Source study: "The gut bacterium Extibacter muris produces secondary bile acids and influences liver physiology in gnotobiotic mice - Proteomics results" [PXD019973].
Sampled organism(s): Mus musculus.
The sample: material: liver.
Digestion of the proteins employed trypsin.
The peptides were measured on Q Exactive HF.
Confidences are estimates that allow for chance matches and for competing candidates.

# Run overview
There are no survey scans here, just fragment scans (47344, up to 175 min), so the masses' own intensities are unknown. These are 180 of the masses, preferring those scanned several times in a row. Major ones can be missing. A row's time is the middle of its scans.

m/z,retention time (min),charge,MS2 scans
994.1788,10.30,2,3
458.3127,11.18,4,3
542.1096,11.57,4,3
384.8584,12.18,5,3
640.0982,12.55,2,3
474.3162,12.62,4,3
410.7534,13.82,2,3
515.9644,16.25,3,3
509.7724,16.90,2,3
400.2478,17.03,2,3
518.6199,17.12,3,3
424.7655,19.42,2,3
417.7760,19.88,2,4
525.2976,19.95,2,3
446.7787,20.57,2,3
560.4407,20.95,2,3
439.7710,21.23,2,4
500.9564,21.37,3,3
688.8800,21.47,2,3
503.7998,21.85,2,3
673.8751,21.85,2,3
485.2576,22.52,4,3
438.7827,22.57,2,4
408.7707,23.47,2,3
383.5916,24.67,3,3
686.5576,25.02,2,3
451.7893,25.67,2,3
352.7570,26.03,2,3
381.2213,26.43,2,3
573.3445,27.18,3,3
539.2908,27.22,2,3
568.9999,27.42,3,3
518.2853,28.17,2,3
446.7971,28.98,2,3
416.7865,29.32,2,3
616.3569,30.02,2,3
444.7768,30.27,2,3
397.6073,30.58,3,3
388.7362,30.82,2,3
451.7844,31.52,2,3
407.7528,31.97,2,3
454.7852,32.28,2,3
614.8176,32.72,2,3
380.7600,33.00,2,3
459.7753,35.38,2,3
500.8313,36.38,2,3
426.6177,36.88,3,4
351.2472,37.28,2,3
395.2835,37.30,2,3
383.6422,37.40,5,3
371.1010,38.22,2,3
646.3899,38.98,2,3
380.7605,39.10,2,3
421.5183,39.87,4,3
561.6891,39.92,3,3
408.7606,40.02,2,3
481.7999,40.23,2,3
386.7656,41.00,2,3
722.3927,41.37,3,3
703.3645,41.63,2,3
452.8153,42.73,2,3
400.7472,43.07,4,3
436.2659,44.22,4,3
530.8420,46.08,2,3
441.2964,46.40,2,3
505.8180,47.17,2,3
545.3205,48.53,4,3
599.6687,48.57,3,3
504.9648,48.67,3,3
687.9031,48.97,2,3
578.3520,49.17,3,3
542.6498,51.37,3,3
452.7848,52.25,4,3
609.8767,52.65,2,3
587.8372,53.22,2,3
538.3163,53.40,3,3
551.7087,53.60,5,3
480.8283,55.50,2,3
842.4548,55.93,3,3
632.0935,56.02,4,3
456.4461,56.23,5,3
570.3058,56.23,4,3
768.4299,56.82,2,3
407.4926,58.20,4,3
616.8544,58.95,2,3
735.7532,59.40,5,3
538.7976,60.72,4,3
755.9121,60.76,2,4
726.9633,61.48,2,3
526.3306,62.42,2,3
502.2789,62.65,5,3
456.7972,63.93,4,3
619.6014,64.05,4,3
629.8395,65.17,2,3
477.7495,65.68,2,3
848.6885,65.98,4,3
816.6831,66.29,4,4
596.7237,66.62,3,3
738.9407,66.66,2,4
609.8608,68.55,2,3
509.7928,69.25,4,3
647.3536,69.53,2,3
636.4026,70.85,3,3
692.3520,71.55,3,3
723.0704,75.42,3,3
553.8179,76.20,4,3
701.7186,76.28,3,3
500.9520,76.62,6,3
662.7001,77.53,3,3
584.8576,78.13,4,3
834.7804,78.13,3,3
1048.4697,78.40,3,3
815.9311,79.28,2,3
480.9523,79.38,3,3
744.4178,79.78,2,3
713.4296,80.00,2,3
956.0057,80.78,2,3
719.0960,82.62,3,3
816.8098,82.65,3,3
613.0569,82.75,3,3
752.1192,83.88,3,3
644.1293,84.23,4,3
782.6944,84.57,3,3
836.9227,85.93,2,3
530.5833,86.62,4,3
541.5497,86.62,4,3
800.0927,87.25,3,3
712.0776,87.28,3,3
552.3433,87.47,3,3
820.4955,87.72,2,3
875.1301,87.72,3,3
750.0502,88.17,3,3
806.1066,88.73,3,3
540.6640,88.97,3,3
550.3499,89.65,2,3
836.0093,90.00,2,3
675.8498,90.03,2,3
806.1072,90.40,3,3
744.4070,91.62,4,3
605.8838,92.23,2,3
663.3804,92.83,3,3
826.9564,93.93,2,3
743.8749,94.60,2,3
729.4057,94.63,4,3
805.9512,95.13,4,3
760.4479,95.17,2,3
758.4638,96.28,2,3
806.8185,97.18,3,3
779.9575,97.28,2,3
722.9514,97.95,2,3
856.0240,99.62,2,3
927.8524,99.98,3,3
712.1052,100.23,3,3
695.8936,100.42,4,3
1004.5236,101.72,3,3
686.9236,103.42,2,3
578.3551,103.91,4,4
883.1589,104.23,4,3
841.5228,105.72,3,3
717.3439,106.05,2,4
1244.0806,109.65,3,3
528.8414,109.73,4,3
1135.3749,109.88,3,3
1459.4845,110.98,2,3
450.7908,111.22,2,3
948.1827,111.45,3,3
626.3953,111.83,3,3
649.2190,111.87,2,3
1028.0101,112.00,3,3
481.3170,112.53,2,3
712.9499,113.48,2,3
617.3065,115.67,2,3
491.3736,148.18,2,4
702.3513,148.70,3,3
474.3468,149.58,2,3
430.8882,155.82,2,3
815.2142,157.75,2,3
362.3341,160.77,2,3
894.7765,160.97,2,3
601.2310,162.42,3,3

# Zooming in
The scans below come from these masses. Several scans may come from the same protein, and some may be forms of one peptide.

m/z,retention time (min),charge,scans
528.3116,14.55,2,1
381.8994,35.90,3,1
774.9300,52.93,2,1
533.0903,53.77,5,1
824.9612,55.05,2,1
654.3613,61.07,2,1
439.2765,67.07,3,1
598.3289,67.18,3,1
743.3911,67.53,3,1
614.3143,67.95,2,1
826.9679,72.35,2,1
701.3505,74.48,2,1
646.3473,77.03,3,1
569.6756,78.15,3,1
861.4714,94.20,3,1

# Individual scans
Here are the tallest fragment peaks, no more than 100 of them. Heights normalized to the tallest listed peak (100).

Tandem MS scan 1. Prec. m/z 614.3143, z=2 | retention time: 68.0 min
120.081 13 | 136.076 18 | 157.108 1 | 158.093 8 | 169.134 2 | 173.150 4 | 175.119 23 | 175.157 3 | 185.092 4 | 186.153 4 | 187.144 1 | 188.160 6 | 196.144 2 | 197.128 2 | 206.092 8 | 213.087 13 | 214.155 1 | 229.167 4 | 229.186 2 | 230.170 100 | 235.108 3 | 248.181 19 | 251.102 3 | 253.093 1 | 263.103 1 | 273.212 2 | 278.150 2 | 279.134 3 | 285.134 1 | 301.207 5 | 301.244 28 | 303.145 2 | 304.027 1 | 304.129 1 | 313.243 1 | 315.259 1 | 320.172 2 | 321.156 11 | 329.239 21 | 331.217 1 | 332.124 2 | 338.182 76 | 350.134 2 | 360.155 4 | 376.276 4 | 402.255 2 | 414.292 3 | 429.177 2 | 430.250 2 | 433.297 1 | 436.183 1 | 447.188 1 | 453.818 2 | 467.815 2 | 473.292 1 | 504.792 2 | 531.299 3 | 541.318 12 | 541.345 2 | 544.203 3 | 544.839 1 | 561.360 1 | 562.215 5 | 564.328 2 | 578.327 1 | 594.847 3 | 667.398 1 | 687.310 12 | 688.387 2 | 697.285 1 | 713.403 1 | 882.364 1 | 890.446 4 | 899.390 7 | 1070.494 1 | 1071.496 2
Peak annotations: 175.119 = y1; 338.182 = y2; 687.310 = y5; 899.390 = y7; 329.239 = b1; 541.318 = b3; 688.387 = b4; 890.446 = b6; 157.108 = y1-H2O; 158.093 = y1-NH3; 320.172 = y2-H2O; 321.156 = y2-NH3; 436.183 = y3-NH3; 882.364 = y7-NH3; 301.244 = a1; 185.092 = int PD-CO; 213.087 = int PD; 235.108 = int FS; 263.103 = int DF; 332.124 = int DFS-H2O; 350.134 = int DFS; 360.155 = int PDF; 447.188 = int PDFS; 562.215 = int PDFSD; 120.081 = imm F; 136.076 = imm Y; 230.170 = tag ion
Ranking:
* [TMT6plex]-VPDFSDYR | high
Protein: Cytochrome b-c1 complex subunit Rieske, mitochondrial (Uqcrfs1, Q9CR68)

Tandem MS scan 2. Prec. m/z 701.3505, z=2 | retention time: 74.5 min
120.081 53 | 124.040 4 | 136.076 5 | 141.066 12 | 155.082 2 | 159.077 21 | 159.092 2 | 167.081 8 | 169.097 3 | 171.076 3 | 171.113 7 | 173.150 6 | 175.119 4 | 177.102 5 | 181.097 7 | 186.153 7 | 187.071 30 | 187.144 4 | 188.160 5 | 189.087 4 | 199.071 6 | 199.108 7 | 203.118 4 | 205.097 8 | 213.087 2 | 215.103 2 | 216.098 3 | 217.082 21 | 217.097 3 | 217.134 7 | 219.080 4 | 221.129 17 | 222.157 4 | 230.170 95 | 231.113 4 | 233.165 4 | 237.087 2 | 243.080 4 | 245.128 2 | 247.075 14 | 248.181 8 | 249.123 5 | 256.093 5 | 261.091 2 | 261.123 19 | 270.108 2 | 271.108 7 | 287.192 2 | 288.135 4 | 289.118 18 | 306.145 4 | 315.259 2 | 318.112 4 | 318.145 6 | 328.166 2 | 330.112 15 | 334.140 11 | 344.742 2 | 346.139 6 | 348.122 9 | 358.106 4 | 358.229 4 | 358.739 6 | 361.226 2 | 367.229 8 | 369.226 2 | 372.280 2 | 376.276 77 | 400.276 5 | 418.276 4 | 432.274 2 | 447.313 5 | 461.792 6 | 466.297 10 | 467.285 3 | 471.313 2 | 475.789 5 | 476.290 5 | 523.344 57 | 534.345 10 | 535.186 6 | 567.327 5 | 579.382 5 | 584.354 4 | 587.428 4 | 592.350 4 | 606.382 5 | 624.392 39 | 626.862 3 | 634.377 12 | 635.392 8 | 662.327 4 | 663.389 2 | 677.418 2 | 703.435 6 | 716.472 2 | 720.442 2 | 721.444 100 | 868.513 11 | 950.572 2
Peak annotations: 376.276 = y1; 523.344 = y2; 624.392 = y3; 721.444 = y4; 868.513 = y5; 187.071 = b2; 318.112 = b3; 606.382 = y3-H2O; 703.435 = y4-H2O; 159.077 = a2; 171.113 = int PT-CO; 181.097 = int PT-H2O; 189.087 = int DT-CO; 199.071 = int DT-H2O; 199.108 = int PT; 217.082 = int DT; 217.134 = int FP-CO; 219.080 = int MD-CO; 221.129 = int TF-CO; 231.113 = int TF-H2O; 243.080 = int EM-H2O; 245.128 = int FP; 247.075 = int MD; 249.123 = int TF; 261.091 = int EM; 330.112 = int MDT-H2O; 348.122 = int MDT; 120.081 = imm F; 230.170 = tag ion
Ranking:
* GEMDTFPTFK[TMT6plex] | high
Protein: ATP synthase peripheral stalk subunit F6, mitochondrial (Atp5pf, P97450)

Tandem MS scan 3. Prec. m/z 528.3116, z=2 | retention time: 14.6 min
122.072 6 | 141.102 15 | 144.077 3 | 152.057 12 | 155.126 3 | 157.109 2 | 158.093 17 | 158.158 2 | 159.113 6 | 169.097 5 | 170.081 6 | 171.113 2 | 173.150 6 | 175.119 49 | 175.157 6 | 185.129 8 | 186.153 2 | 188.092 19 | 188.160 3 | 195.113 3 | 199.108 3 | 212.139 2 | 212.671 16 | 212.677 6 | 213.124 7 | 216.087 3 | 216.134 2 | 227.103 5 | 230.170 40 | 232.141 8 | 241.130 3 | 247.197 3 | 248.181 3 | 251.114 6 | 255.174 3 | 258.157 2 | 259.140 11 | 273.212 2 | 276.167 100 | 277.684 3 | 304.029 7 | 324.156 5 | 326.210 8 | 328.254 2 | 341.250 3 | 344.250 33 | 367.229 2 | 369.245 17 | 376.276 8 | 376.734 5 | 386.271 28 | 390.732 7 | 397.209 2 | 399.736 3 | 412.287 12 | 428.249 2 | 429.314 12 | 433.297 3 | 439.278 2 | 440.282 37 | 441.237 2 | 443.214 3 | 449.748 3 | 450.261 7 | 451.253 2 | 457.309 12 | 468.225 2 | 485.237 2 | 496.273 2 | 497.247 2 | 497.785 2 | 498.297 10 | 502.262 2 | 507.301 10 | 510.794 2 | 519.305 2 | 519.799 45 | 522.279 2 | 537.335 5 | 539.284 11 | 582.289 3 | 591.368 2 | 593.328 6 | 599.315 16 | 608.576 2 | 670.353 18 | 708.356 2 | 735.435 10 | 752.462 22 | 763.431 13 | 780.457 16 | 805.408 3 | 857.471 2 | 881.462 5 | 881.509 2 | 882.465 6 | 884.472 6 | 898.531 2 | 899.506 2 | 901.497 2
Peak annotations: 175.119 = y1; 276.167 = y2; 502.262 = y4; 599.315 = y5; 670.353 = y6; 386.271 = b1; 457.309 = b2; 326.210 = b4++; 780.457 = b5; 390.732 = b5++; 881.509 = b6; 157.109 = y1-H2O; 158.093 = y1-NH3; 258.157 = y2-H2O; 259.140 = y2-NH3; 485.237 = y4-NH3; 582.289 = y5-NH3; 440.282 = b2-NH3; 537.335 = b3-NH3; 763.431 = b5-NH3; 429.314 = a2; 752.462 = a5; 519.305 = parent-H2O++; 519.799 = parent-NH3++; 141.102 = int AP-CO; 169.097 = int AP; 195.113 = int PP; 199.108 = int PE-CO; 227.103 = int PE; 324.156 = int PPE; 230.170 = tag ion
Ranking:
* [TMT6plex]-RAPPETR | high
Protein: Thiosulfate sulfurtransferase (Tst, P52196)

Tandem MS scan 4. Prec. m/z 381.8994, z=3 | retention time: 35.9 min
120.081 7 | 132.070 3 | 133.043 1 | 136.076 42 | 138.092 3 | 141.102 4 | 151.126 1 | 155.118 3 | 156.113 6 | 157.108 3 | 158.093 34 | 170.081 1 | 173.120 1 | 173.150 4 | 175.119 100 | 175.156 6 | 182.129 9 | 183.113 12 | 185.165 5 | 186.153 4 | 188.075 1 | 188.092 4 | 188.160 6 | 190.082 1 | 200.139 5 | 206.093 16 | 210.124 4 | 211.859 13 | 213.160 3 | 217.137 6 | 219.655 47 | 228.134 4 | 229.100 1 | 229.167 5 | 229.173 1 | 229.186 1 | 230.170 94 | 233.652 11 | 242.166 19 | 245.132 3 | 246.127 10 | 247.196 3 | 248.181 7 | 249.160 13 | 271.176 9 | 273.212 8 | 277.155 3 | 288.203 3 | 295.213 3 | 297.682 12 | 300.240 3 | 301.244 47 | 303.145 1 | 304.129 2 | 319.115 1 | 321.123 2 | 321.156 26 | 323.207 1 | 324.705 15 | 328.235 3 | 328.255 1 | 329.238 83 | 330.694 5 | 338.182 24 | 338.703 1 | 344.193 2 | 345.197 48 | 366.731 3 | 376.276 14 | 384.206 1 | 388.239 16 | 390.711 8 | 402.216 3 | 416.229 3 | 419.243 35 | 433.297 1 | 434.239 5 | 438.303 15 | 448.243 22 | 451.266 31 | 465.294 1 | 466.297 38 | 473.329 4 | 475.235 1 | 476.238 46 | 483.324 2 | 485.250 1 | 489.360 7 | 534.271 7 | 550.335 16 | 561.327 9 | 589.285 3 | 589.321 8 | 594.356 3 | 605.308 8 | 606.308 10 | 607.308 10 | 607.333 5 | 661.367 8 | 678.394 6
Peak annotations: 175.119 = y1; 338.182 = y2; 451.266 = y3; 550.335 = y4; 678.394 = y5; 329.238 = b1; 466.297 = b2; 233.652 = b2++; 594.356 = b3; 297.682 = b3++; 157.108 = y1-H2O; 158.093 = y1-NH3; 321.156 = y2-NH3; 434.239 = y3-NH3; 661.367 = y5-NH3; 338.703 = b4-NH3++; 301.244 = a1; 438.303 = a2; 185.165 = int VL-CO; 200.139 = int QV-CO; 213.160 = int VL; 228.134 = int QV; 249.160 = int LY-CO; 277.155 = int LY; 136.076 = imm Y; 230.170 = tag ion
Ranking:
* [TMT6plex]-VHQVLYR | high
Protein: Thiosulfate sulfurtransferase (Tst, P52196)

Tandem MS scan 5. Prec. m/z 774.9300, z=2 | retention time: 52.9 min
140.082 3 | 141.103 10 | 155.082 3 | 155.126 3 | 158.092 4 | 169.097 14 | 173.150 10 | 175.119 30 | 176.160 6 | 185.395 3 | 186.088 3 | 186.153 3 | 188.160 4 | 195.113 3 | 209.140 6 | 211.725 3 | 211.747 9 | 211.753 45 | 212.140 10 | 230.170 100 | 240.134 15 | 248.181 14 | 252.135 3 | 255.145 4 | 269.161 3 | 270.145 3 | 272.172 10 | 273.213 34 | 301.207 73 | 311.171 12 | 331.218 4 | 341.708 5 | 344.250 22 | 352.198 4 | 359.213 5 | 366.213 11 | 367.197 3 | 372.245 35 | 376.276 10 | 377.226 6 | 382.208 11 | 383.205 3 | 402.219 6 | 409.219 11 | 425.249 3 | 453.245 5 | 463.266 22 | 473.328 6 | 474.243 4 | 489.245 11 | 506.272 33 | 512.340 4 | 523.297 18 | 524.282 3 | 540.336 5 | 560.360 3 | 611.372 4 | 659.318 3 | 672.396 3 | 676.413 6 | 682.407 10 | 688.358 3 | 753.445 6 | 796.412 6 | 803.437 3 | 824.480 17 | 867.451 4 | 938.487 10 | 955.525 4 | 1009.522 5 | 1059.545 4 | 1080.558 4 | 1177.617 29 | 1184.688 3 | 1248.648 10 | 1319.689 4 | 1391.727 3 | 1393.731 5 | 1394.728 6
Peak annotations: 175.119 = y1; 272.172 = y2; 523.297 = y5; 796.412 = y8; 867.451 = y9; 938.487 = y10; 1009.522 = y11; 1080.558 = y12; 1177.617 = y13; 1248.648 = y14; 301.207 = b1; 372.245 = b2; 540.336 = b4; 611.372 = b5; 682.407 = b6; 753.445 = b7; 824.480 = b8; 955.525 = b9; 158.092 = y1-NH3; 255.145 = y2-NH3; 409.219 = y4-NH3; 506.272 = y5-NH3; 273.213 = a1; 344.250 = a2; 512.340 = a4; 141.103 = int AP-CO; 155.082 = int PG; 169.097 = int AP; 195.113 = int PP; 240.134 = int APA; 252.135 = int PPG; 311.171 = int APAA; 382.208 = int PAAAA; 453.245 = int PAAAAA; 230.170 = tag ion
Ranking:
* [TMT6plex]-AAPAAAAAMAPPGPR | high
Protein: Dihydrolipoyllysine-residue acetyltransferase component of pyruvate dehydrogenase complex, mitochondrial (Dlat, Q8BMF4)

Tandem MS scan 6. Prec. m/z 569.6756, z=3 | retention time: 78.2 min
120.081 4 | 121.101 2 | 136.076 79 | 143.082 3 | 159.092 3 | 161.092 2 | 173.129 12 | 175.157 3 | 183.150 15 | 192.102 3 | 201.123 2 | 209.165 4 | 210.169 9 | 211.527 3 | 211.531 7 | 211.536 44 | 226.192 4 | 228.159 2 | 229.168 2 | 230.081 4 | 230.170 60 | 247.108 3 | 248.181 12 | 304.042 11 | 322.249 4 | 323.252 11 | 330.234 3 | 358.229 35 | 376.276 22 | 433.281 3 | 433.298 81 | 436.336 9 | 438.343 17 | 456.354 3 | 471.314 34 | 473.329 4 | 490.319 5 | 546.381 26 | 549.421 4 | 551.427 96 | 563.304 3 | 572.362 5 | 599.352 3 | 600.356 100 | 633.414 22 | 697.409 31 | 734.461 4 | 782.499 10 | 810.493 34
Peak annotations: 376.276 = y1; 433.298 = y2; 546.381 = y3; 633.414 = y4; 734.461 = y5; 358.229 = b1; 471.314 = b2; 600.356 = b3; 697.409 = b4; 810.493 = b5; 330.234 = a1; 572.362 = a3; 782.499 = a5; 173.129 = int SL-CO; 201.123 = int SL; 136.076 = imm Y; 230.170 = tag ion
Ranking:
* [TMT6plex]-QLEPIYTSLGK[TMT6plex] | high
Protein: Protein disulfide-isomerase A4 (Pdia4, P08003)

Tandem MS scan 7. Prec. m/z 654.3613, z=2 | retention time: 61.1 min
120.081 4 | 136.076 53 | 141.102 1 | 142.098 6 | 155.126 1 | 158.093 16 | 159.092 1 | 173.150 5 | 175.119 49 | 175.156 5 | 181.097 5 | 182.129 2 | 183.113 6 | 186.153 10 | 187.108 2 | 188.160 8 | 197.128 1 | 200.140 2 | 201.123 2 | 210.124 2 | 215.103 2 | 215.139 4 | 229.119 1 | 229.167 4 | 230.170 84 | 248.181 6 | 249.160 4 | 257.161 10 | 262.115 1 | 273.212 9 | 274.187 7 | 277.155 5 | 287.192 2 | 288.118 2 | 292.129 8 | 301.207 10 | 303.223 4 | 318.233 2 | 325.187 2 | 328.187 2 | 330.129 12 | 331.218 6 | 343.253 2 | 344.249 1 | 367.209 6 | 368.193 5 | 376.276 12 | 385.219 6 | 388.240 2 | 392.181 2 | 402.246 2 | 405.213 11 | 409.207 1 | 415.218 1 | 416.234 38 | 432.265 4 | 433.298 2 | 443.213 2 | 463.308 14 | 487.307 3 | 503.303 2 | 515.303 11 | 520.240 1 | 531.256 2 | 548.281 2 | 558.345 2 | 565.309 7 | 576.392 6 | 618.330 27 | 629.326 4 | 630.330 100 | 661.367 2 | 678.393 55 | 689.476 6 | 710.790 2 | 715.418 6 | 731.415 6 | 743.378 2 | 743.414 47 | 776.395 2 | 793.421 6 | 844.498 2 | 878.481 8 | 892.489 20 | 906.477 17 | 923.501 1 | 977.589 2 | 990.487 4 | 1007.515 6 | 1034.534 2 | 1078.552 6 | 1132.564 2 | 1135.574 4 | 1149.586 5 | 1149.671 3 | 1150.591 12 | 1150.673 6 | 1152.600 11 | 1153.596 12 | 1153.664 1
Peak annotations: 175.119 = y1; 274.187 = y2; 402.246 = y3; 565.309 = y4; 678.393 = y5; 793.421 = y6; 892.489 = y7; 1007.515 = y8; 301.207 = b1; 416.234 = b2; 515.303 = b3; 630.330 = b4; 743.414 = b5; 906.477 = b6; 1034.534 = b7; 158.093 = y1-NH3; 257.161 = y2-NH3; 385.219 = y3-NH3; 548.281 = y4-NH3; 661.367 = y5-NH3; 776.395 = y6-NH3; 990.487 = y8-NH3; 273.212 = a1; 388.240 = a2; 487.307 = a3; 715.418 = a5; 878.481 = a6; 187.108 = int DV-CO; 201.123 = int DL-CO; 215.103 = int DV; 229.119 = int DL; 249.160 = int LY-CO; 277.155 = int LY; 292.129 = int YQ; 328.187 = int VDL; 330.129 = int DVD; 392.181 = int DLY; 405.213 = int LYQ; 443.213 = int DVDL; 520.240 = int DLYQ; 136.076 = imm Y; 230.170 = tag ion
Ranking:
* [TMT6plex]-ADVDLYQVR | high
Protein: 26S proteasome non-ATPase regulatory subunit 9 (Psmd9, Q9CR00)

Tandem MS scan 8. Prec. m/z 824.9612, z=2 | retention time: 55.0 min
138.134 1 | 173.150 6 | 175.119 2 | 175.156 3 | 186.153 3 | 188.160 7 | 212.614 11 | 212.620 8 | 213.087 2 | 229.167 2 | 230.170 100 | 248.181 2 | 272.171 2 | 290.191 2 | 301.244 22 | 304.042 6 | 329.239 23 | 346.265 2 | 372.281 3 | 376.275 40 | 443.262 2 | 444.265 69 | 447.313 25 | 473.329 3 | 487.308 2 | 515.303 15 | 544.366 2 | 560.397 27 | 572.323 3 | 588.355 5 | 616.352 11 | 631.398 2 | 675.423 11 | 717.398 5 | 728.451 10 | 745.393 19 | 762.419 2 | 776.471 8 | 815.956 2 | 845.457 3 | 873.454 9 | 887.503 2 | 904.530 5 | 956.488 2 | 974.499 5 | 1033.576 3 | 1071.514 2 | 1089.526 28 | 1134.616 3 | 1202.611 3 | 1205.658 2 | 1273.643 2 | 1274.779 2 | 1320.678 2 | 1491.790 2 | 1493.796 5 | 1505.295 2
Peak annotations: 376.275 = y1; 447.313 = y2; 560.397 = y3; 675.423 = y4; 776.471 = y5; 904.530 = y6; 1033.576 = y7; 1134.616 = y8; 1205.658 = y9; 1320.678 = y10; 329.239 = b1; 444.265 = b2; 515.303 = b3; 616.352 = b4; 745.393 = b5; 873.454 = b6; 974.499 = b7; 1089.526 = b8; 1202.611 = b9; 1273.643 = b10; 887.503 = y6-NH3; 956.488 = b7-H2O; 1071.514 = b8-H2O; 301.244 = a1; 487.308 = a3; 588.355 = a4; 717.398 = a5; 845.457 = a6; 815.956 = parent-H2O++; 230.170 = tag ion
Ranking:
* [TMT6plex]-VDATEQTDLAK[TMT6plex] | high
Protein: Protein disulfide-isomerase A4 (Pdia4, P08003)

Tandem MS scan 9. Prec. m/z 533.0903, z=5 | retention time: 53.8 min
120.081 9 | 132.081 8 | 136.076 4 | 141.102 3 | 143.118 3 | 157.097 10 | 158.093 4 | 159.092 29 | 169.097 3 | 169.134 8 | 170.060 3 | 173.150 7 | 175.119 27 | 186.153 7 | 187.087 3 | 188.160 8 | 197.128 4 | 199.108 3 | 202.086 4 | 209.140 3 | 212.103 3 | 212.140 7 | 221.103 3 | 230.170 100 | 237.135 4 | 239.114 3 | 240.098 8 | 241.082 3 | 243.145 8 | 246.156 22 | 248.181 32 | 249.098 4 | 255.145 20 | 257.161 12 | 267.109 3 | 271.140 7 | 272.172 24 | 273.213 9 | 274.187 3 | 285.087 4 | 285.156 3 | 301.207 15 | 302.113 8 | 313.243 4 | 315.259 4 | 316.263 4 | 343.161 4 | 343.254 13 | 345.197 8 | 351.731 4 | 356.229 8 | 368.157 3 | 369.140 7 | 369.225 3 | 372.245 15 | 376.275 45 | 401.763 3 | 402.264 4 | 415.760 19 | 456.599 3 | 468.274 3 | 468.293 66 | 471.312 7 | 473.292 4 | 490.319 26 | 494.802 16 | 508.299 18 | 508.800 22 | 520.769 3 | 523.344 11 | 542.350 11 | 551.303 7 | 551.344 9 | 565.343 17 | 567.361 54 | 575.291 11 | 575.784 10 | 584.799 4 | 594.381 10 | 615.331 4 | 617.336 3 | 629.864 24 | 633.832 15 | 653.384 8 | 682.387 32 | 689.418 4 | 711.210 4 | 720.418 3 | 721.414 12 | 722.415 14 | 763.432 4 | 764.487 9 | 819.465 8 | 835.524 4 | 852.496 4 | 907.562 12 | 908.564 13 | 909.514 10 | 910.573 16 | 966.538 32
Peak annotations: 175.119 = y1; 272.172 = y2; 653.384 = y5; 633.832 = y10++; 345.197 = b1; 351.731 = b2++; 415.760 = b3++; 508.800 = b4++; 565.343 = b5++; 629.864 = b6++; 158.093 = y1-NH3; 255.145 = y2-NH3; 508.299 = y4-NH3; 575.291 = y9-H2O++; 575.784 = y9-NH3++; 159.092 = imm W; 230.170 = tag ion
Ranking:
* [TMT6plex]-DK[TMT6plex]QWLEHVQQEEQPRPR | high
Protein: Intersectin-1 (Itsn1, Q9Z0R4)

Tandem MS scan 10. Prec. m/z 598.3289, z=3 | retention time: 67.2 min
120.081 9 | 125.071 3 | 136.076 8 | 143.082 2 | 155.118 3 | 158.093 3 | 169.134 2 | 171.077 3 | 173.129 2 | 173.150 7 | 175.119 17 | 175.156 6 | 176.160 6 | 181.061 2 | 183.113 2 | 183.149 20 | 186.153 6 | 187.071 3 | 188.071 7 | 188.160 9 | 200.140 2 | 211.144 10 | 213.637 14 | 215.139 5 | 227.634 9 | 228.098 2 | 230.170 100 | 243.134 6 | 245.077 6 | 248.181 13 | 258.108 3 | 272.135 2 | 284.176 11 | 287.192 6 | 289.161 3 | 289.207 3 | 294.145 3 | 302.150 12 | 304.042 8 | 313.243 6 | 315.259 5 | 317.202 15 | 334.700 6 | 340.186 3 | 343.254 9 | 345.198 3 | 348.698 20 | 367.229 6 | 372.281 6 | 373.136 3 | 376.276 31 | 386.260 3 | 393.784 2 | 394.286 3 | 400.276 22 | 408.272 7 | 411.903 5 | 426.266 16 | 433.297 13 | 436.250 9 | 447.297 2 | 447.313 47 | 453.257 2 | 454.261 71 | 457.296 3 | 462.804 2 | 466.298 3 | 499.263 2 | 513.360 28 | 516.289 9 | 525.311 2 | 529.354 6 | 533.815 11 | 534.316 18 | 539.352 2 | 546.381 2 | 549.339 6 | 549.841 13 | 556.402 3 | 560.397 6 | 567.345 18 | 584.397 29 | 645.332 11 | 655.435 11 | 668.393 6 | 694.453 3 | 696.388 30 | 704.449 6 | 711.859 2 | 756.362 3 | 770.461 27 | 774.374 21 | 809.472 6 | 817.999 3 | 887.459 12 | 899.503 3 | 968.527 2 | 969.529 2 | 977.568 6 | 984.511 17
Peak annotations: 175.119 = y1; 289.161 = y2; 516.289 = y4; 645.332 = y5; 774.374 = y6; 887.459 = y7; 984.511 = y8; 317.202 = b1; 454.261 = b2; 227.634 = b2++; 567.345 = b3; 284.176 = b3++; 696.388 = b4; 348.698 = b4++; 809.472 = b5; 158.093 = y1-NH3; 272.135 = y2-NH3; 499.263 = y4-NH3; 756.362 = y6-H2O; 436.250 = b2-H2O; 549.339 = b3-H2O; 289.207 = a1; 426.266 = a2; 539.352 = a3; 668.393 = a4; 340.186 = int ELP; 373.136 = int EEN; 230.170 = tag ion
Ranking:
* [TMT6plex]-SHLELPLEENLNR | high
Protein: Coiled-coil domain-containing protein 124 (Ccdc124, Q9D8X2)

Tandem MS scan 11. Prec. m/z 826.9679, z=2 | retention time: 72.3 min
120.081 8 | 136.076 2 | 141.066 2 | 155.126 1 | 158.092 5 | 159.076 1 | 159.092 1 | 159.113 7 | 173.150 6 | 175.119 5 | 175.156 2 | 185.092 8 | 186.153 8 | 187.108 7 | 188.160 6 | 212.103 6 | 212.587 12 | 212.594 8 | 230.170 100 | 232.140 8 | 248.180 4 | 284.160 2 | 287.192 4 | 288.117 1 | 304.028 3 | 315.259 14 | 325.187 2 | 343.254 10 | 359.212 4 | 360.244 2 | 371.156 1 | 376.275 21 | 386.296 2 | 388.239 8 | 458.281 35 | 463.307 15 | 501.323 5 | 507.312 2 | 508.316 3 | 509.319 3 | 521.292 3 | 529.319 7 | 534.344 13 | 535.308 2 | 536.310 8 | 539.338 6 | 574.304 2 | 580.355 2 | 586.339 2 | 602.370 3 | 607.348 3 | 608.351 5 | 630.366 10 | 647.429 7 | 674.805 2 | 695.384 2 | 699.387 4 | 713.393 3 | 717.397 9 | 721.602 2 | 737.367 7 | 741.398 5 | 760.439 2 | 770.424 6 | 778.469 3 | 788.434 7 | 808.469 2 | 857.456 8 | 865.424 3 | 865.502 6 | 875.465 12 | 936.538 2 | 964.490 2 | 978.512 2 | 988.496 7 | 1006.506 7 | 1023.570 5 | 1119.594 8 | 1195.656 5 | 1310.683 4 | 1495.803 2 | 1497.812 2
Peak annotations: 376.275 = y1; 463.307 = y2; 534.344 = y3; 647.429 = y4; 778.469 = y5; 865.502 = y6; 936.538 = y7; 1023.570 = y8; 1195.656 = y10; 1310.683 = y11; 343.254 = b1; 458.281 = b2; 529.319 = b3; 630.366 = b4; 717.397 = b5; 788.434 = b6; 875.465 = b7; 1006.506 = b8; 1119.594 = b9; 699.387 = b5-H2O; 770.424 = b6-H2O; 857.456 = b7-H2O; 988.496 = b8-H2O; 315.259 = a1; 501.323 = a3; 602.370 = a4; 760.439 = a6; 978.512 = a8; 141.066 = int SA-H2O; 159.076 = int SA; 288.117 = int DAT; 230.170 = tag ion
Ranking:
* [TMT6plex]-IDATSASMLASK[TMT6plex] | high
Protein: Protein disulfide-isomerase A4 (Pdia4, P08003)

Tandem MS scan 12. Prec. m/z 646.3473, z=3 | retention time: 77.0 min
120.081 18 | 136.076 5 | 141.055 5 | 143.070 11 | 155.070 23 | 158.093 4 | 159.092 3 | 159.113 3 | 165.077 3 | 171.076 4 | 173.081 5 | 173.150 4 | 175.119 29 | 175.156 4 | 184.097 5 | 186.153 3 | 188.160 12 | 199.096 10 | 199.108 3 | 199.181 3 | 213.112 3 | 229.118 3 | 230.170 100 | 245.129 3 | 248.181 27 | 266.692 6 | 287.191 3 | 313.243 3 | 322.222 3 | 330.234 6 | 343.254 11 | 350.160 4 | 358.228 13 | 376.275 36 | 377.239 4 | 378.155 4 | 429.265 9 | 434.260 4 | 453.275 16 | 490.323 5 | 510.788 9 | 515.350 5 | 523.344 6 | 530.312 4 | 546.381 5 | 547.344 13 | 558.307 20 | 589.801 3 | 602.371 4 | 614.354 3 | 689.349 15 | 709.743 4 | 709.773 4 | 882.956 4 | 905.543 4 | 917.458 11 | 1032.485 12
Peak annotations: 175.119 = y1; 266.692 = y2++; 905.543 = y5; 453.275 = y5++; 510.788 = y6++; 358.228 = b1; 429.265 = b2; 558.307 = b3; 689.349 = b4; 917.458 = b6; 1032.485 = b7; 158.093 = y1-NH3; 515.350 = y2-NH3; 330.234 = a1; 530.312 = a3; 230.170 = tag ion
Ranking:
* [TMT6plex]-QAEMLDDLMEK[TMT6plex]R | high
Protein: Adenylate kinase 2, mitochondrial (Ak2, Q9WTP6)

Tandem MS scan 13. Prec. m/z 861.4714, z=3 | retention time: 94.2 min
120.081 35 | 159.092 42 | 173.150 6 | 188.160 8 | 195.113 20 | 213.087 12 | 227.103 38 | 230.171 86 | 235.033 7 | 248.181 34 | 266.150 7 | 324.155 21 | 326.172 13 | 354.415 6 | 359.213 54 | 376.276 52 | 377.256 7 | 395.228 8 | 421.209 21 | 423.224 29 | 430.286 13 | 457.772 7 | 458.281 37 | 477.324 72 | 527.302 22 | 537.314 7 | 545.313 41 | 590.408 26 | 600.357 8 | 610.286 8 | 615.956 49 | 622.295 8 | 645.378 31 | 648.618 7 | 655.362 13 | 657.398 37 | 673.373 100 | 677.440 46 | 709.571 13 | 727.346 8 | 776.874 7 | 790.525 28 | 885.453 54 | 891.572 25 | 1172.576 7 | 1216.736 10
Peak annotations: 376.276 = y1; 477.324 = y2; 590.408 = y3; 677.440 = y4; 790.525 = y5; 891.572 = y6; 1216.736 = y9; 657.398 = y10++; 359.213 = b1; 458.281 = b2; 545.313 = b3; 673.373 = b4; 885.453 = b6; 1172.576 = b8; 600.357 = y9-NH3++; 527.302 = b3-H2O; 655.362 = b4-H2O; 430.286 = a2; 645.378 = a4; 195.113 = int PP; 213.087 = int PD; 227.103 = int PE; 324.155 = int PPE; 326.172 = int PEV; 421.209 = int PPPE; 423.224 = int PPEV; 159.092 = imm W; 230.171 = tag ion
Ranking:
* [TMT6plex]-EVSQPDWTPPPEVTLSLTK[TMT6plex] | high
Protein: Protein disulfide-isomerase A4 (Pdia4, P08003)

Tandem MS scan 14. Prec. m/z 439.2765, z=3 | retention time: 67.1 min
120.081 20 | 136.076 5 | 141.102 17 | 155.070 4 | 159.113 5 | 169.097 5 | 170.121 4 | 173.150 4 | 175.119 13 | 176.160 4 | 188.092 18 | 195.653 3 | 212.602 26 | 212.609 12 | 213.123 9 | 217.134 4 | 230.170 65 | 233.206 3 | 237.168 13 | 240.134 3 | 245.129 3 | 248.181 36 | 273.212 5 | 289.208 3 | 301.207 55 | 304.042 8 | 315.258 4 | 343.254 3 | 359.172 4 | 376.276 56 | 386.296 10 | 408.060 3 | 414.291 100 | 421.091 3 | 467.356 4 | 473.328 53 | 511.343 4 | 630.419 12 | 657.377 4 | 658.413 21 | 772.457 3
Peak annotations: 376.276 = y1; 473.328 = y2; 237.168 = y2++; 301.207 = b1; 414.291 = b2; 511.343 = b3; 658.413 = b4; 772.457 = b5; 273.212 = a1; 386.296 = a2; 630.419 = a4; 141.102 = int AP-CO; 169.097 = int AP; 217.134 = int PF-CO; 245.129 = int PF; 359.172 = int PFN; 120.081 = imm F; 230.170 = tag ion
Ranking:
* [TMT6plex]-ALPFNAPK[TMT6plex] | high
Protein: Coiled-coil domain-containing protein 124 (Ccdc124, Q9D8X2)

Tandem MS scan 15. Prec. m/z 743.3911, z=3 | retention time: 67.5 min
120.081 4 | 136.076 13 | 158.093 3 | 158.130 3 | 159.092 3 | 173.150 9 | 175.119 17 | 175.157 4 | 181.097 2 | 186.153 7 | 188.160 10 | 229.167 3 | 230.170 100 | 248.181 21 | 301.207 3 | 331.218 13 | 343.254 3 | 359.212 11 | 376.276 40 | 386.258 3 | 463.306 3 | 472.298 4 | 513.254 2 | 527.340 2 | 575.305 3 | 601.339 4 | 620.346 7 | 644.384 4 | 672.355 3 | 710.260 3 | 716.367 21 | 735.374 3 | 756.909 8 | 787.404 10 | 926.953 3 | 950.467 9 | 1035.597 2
Peak annotations: 376.276 = y1; 620.346 = y3; 735.374 = y4; 756.909 = y8++; 359.212 = b1; 472.298 = b2; 601.339 = b3; 716.367 = b4; 787.404 = b5; 950.467 = b6; 926.953 = b11++; 331.218 = a1; 136.076 = imm Y; 159.092 = imm W; 230.170 = tag ion
Ranking:
* [TMT6plex]-ELEDAYWK[TMT6plex]DEDK[TMT6plex] | high
Protein: Coiled-coil domain-containing protein 124 (Ccdc124, Q9D8X2)

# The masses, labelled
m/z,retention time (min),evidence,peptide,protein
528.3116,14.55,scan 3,[TMT6plex]-RAPPETR,Tst
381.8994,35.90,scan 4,[TMT6plex]-VHQVLYR,Tst
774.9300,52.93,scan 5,[TMT6plex]-AAPAAAAAMAPPGPR,Dlat
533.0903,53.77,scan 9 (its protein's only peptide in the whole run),[TMT6plex]-DK[TMT6plex]QWLEHVQQEEQPRPR,Itsn1 (rests on one peptide)
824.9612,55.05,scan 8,[TMT6plex]-VDATEQTDLAK[TMT6plex],Pdia4
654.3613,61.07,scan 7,[TMT6plex]-ADVDLYQVR,Psmd9
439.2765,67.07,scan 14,[TMT6plex]-ALPFNAPK[TMT6plex],Ccdc124
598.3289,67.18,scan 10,[TMT6plex]-SHLELPLEENLNR,Ccdc124
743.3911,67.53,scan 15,[TMT6plex]-ELEDAYWK[TMT6plex]DEDK[TMT6plex],Ccdc124
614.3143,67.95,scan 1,[TMT6plex]-VPDFSDYR,Uqcrfs1
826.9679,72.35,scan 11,[TMT6plex]-IDATSASMLASK[TMT6plex],Pdia4
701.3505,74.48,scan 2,GEMDTFPTFK[TMT6plex],Atp5pf
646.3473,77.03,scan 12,[TMT6plex]-QAEMLDDLMEK[TMT6plex]R,Ak2
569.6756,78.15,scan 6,[TMT6plex]-QLEPIYTSLGK[TMT6plex],Pdia4
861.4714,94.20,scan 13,[TMT6plex]-EVSQPDWTPPPEVTLSLTK[TMT6plex],Pdia4

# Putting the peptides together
- Scans 3 and 4: 2 peptides of Thiosulfate sulfurtransferase (Tst, P52196). These scans cover residues 2-8 and 282-288 of its 297 residues.
- Scans 6, 8, 11 and 13: 4 peptides of Protein disulfide-isomerase A4 (Pdia4, P08003). These scans cover residues 113-124, 159-177, 228-238 and 553-563 of its 638 residues.
- Scans 10, 14 and 15: 3 peptides of Coiled-coil domain-containing protein 124 (Ccdc124, Q9D8X2). These scans cover residues 33-44, 117-129 and 210-217 of its 217 residues.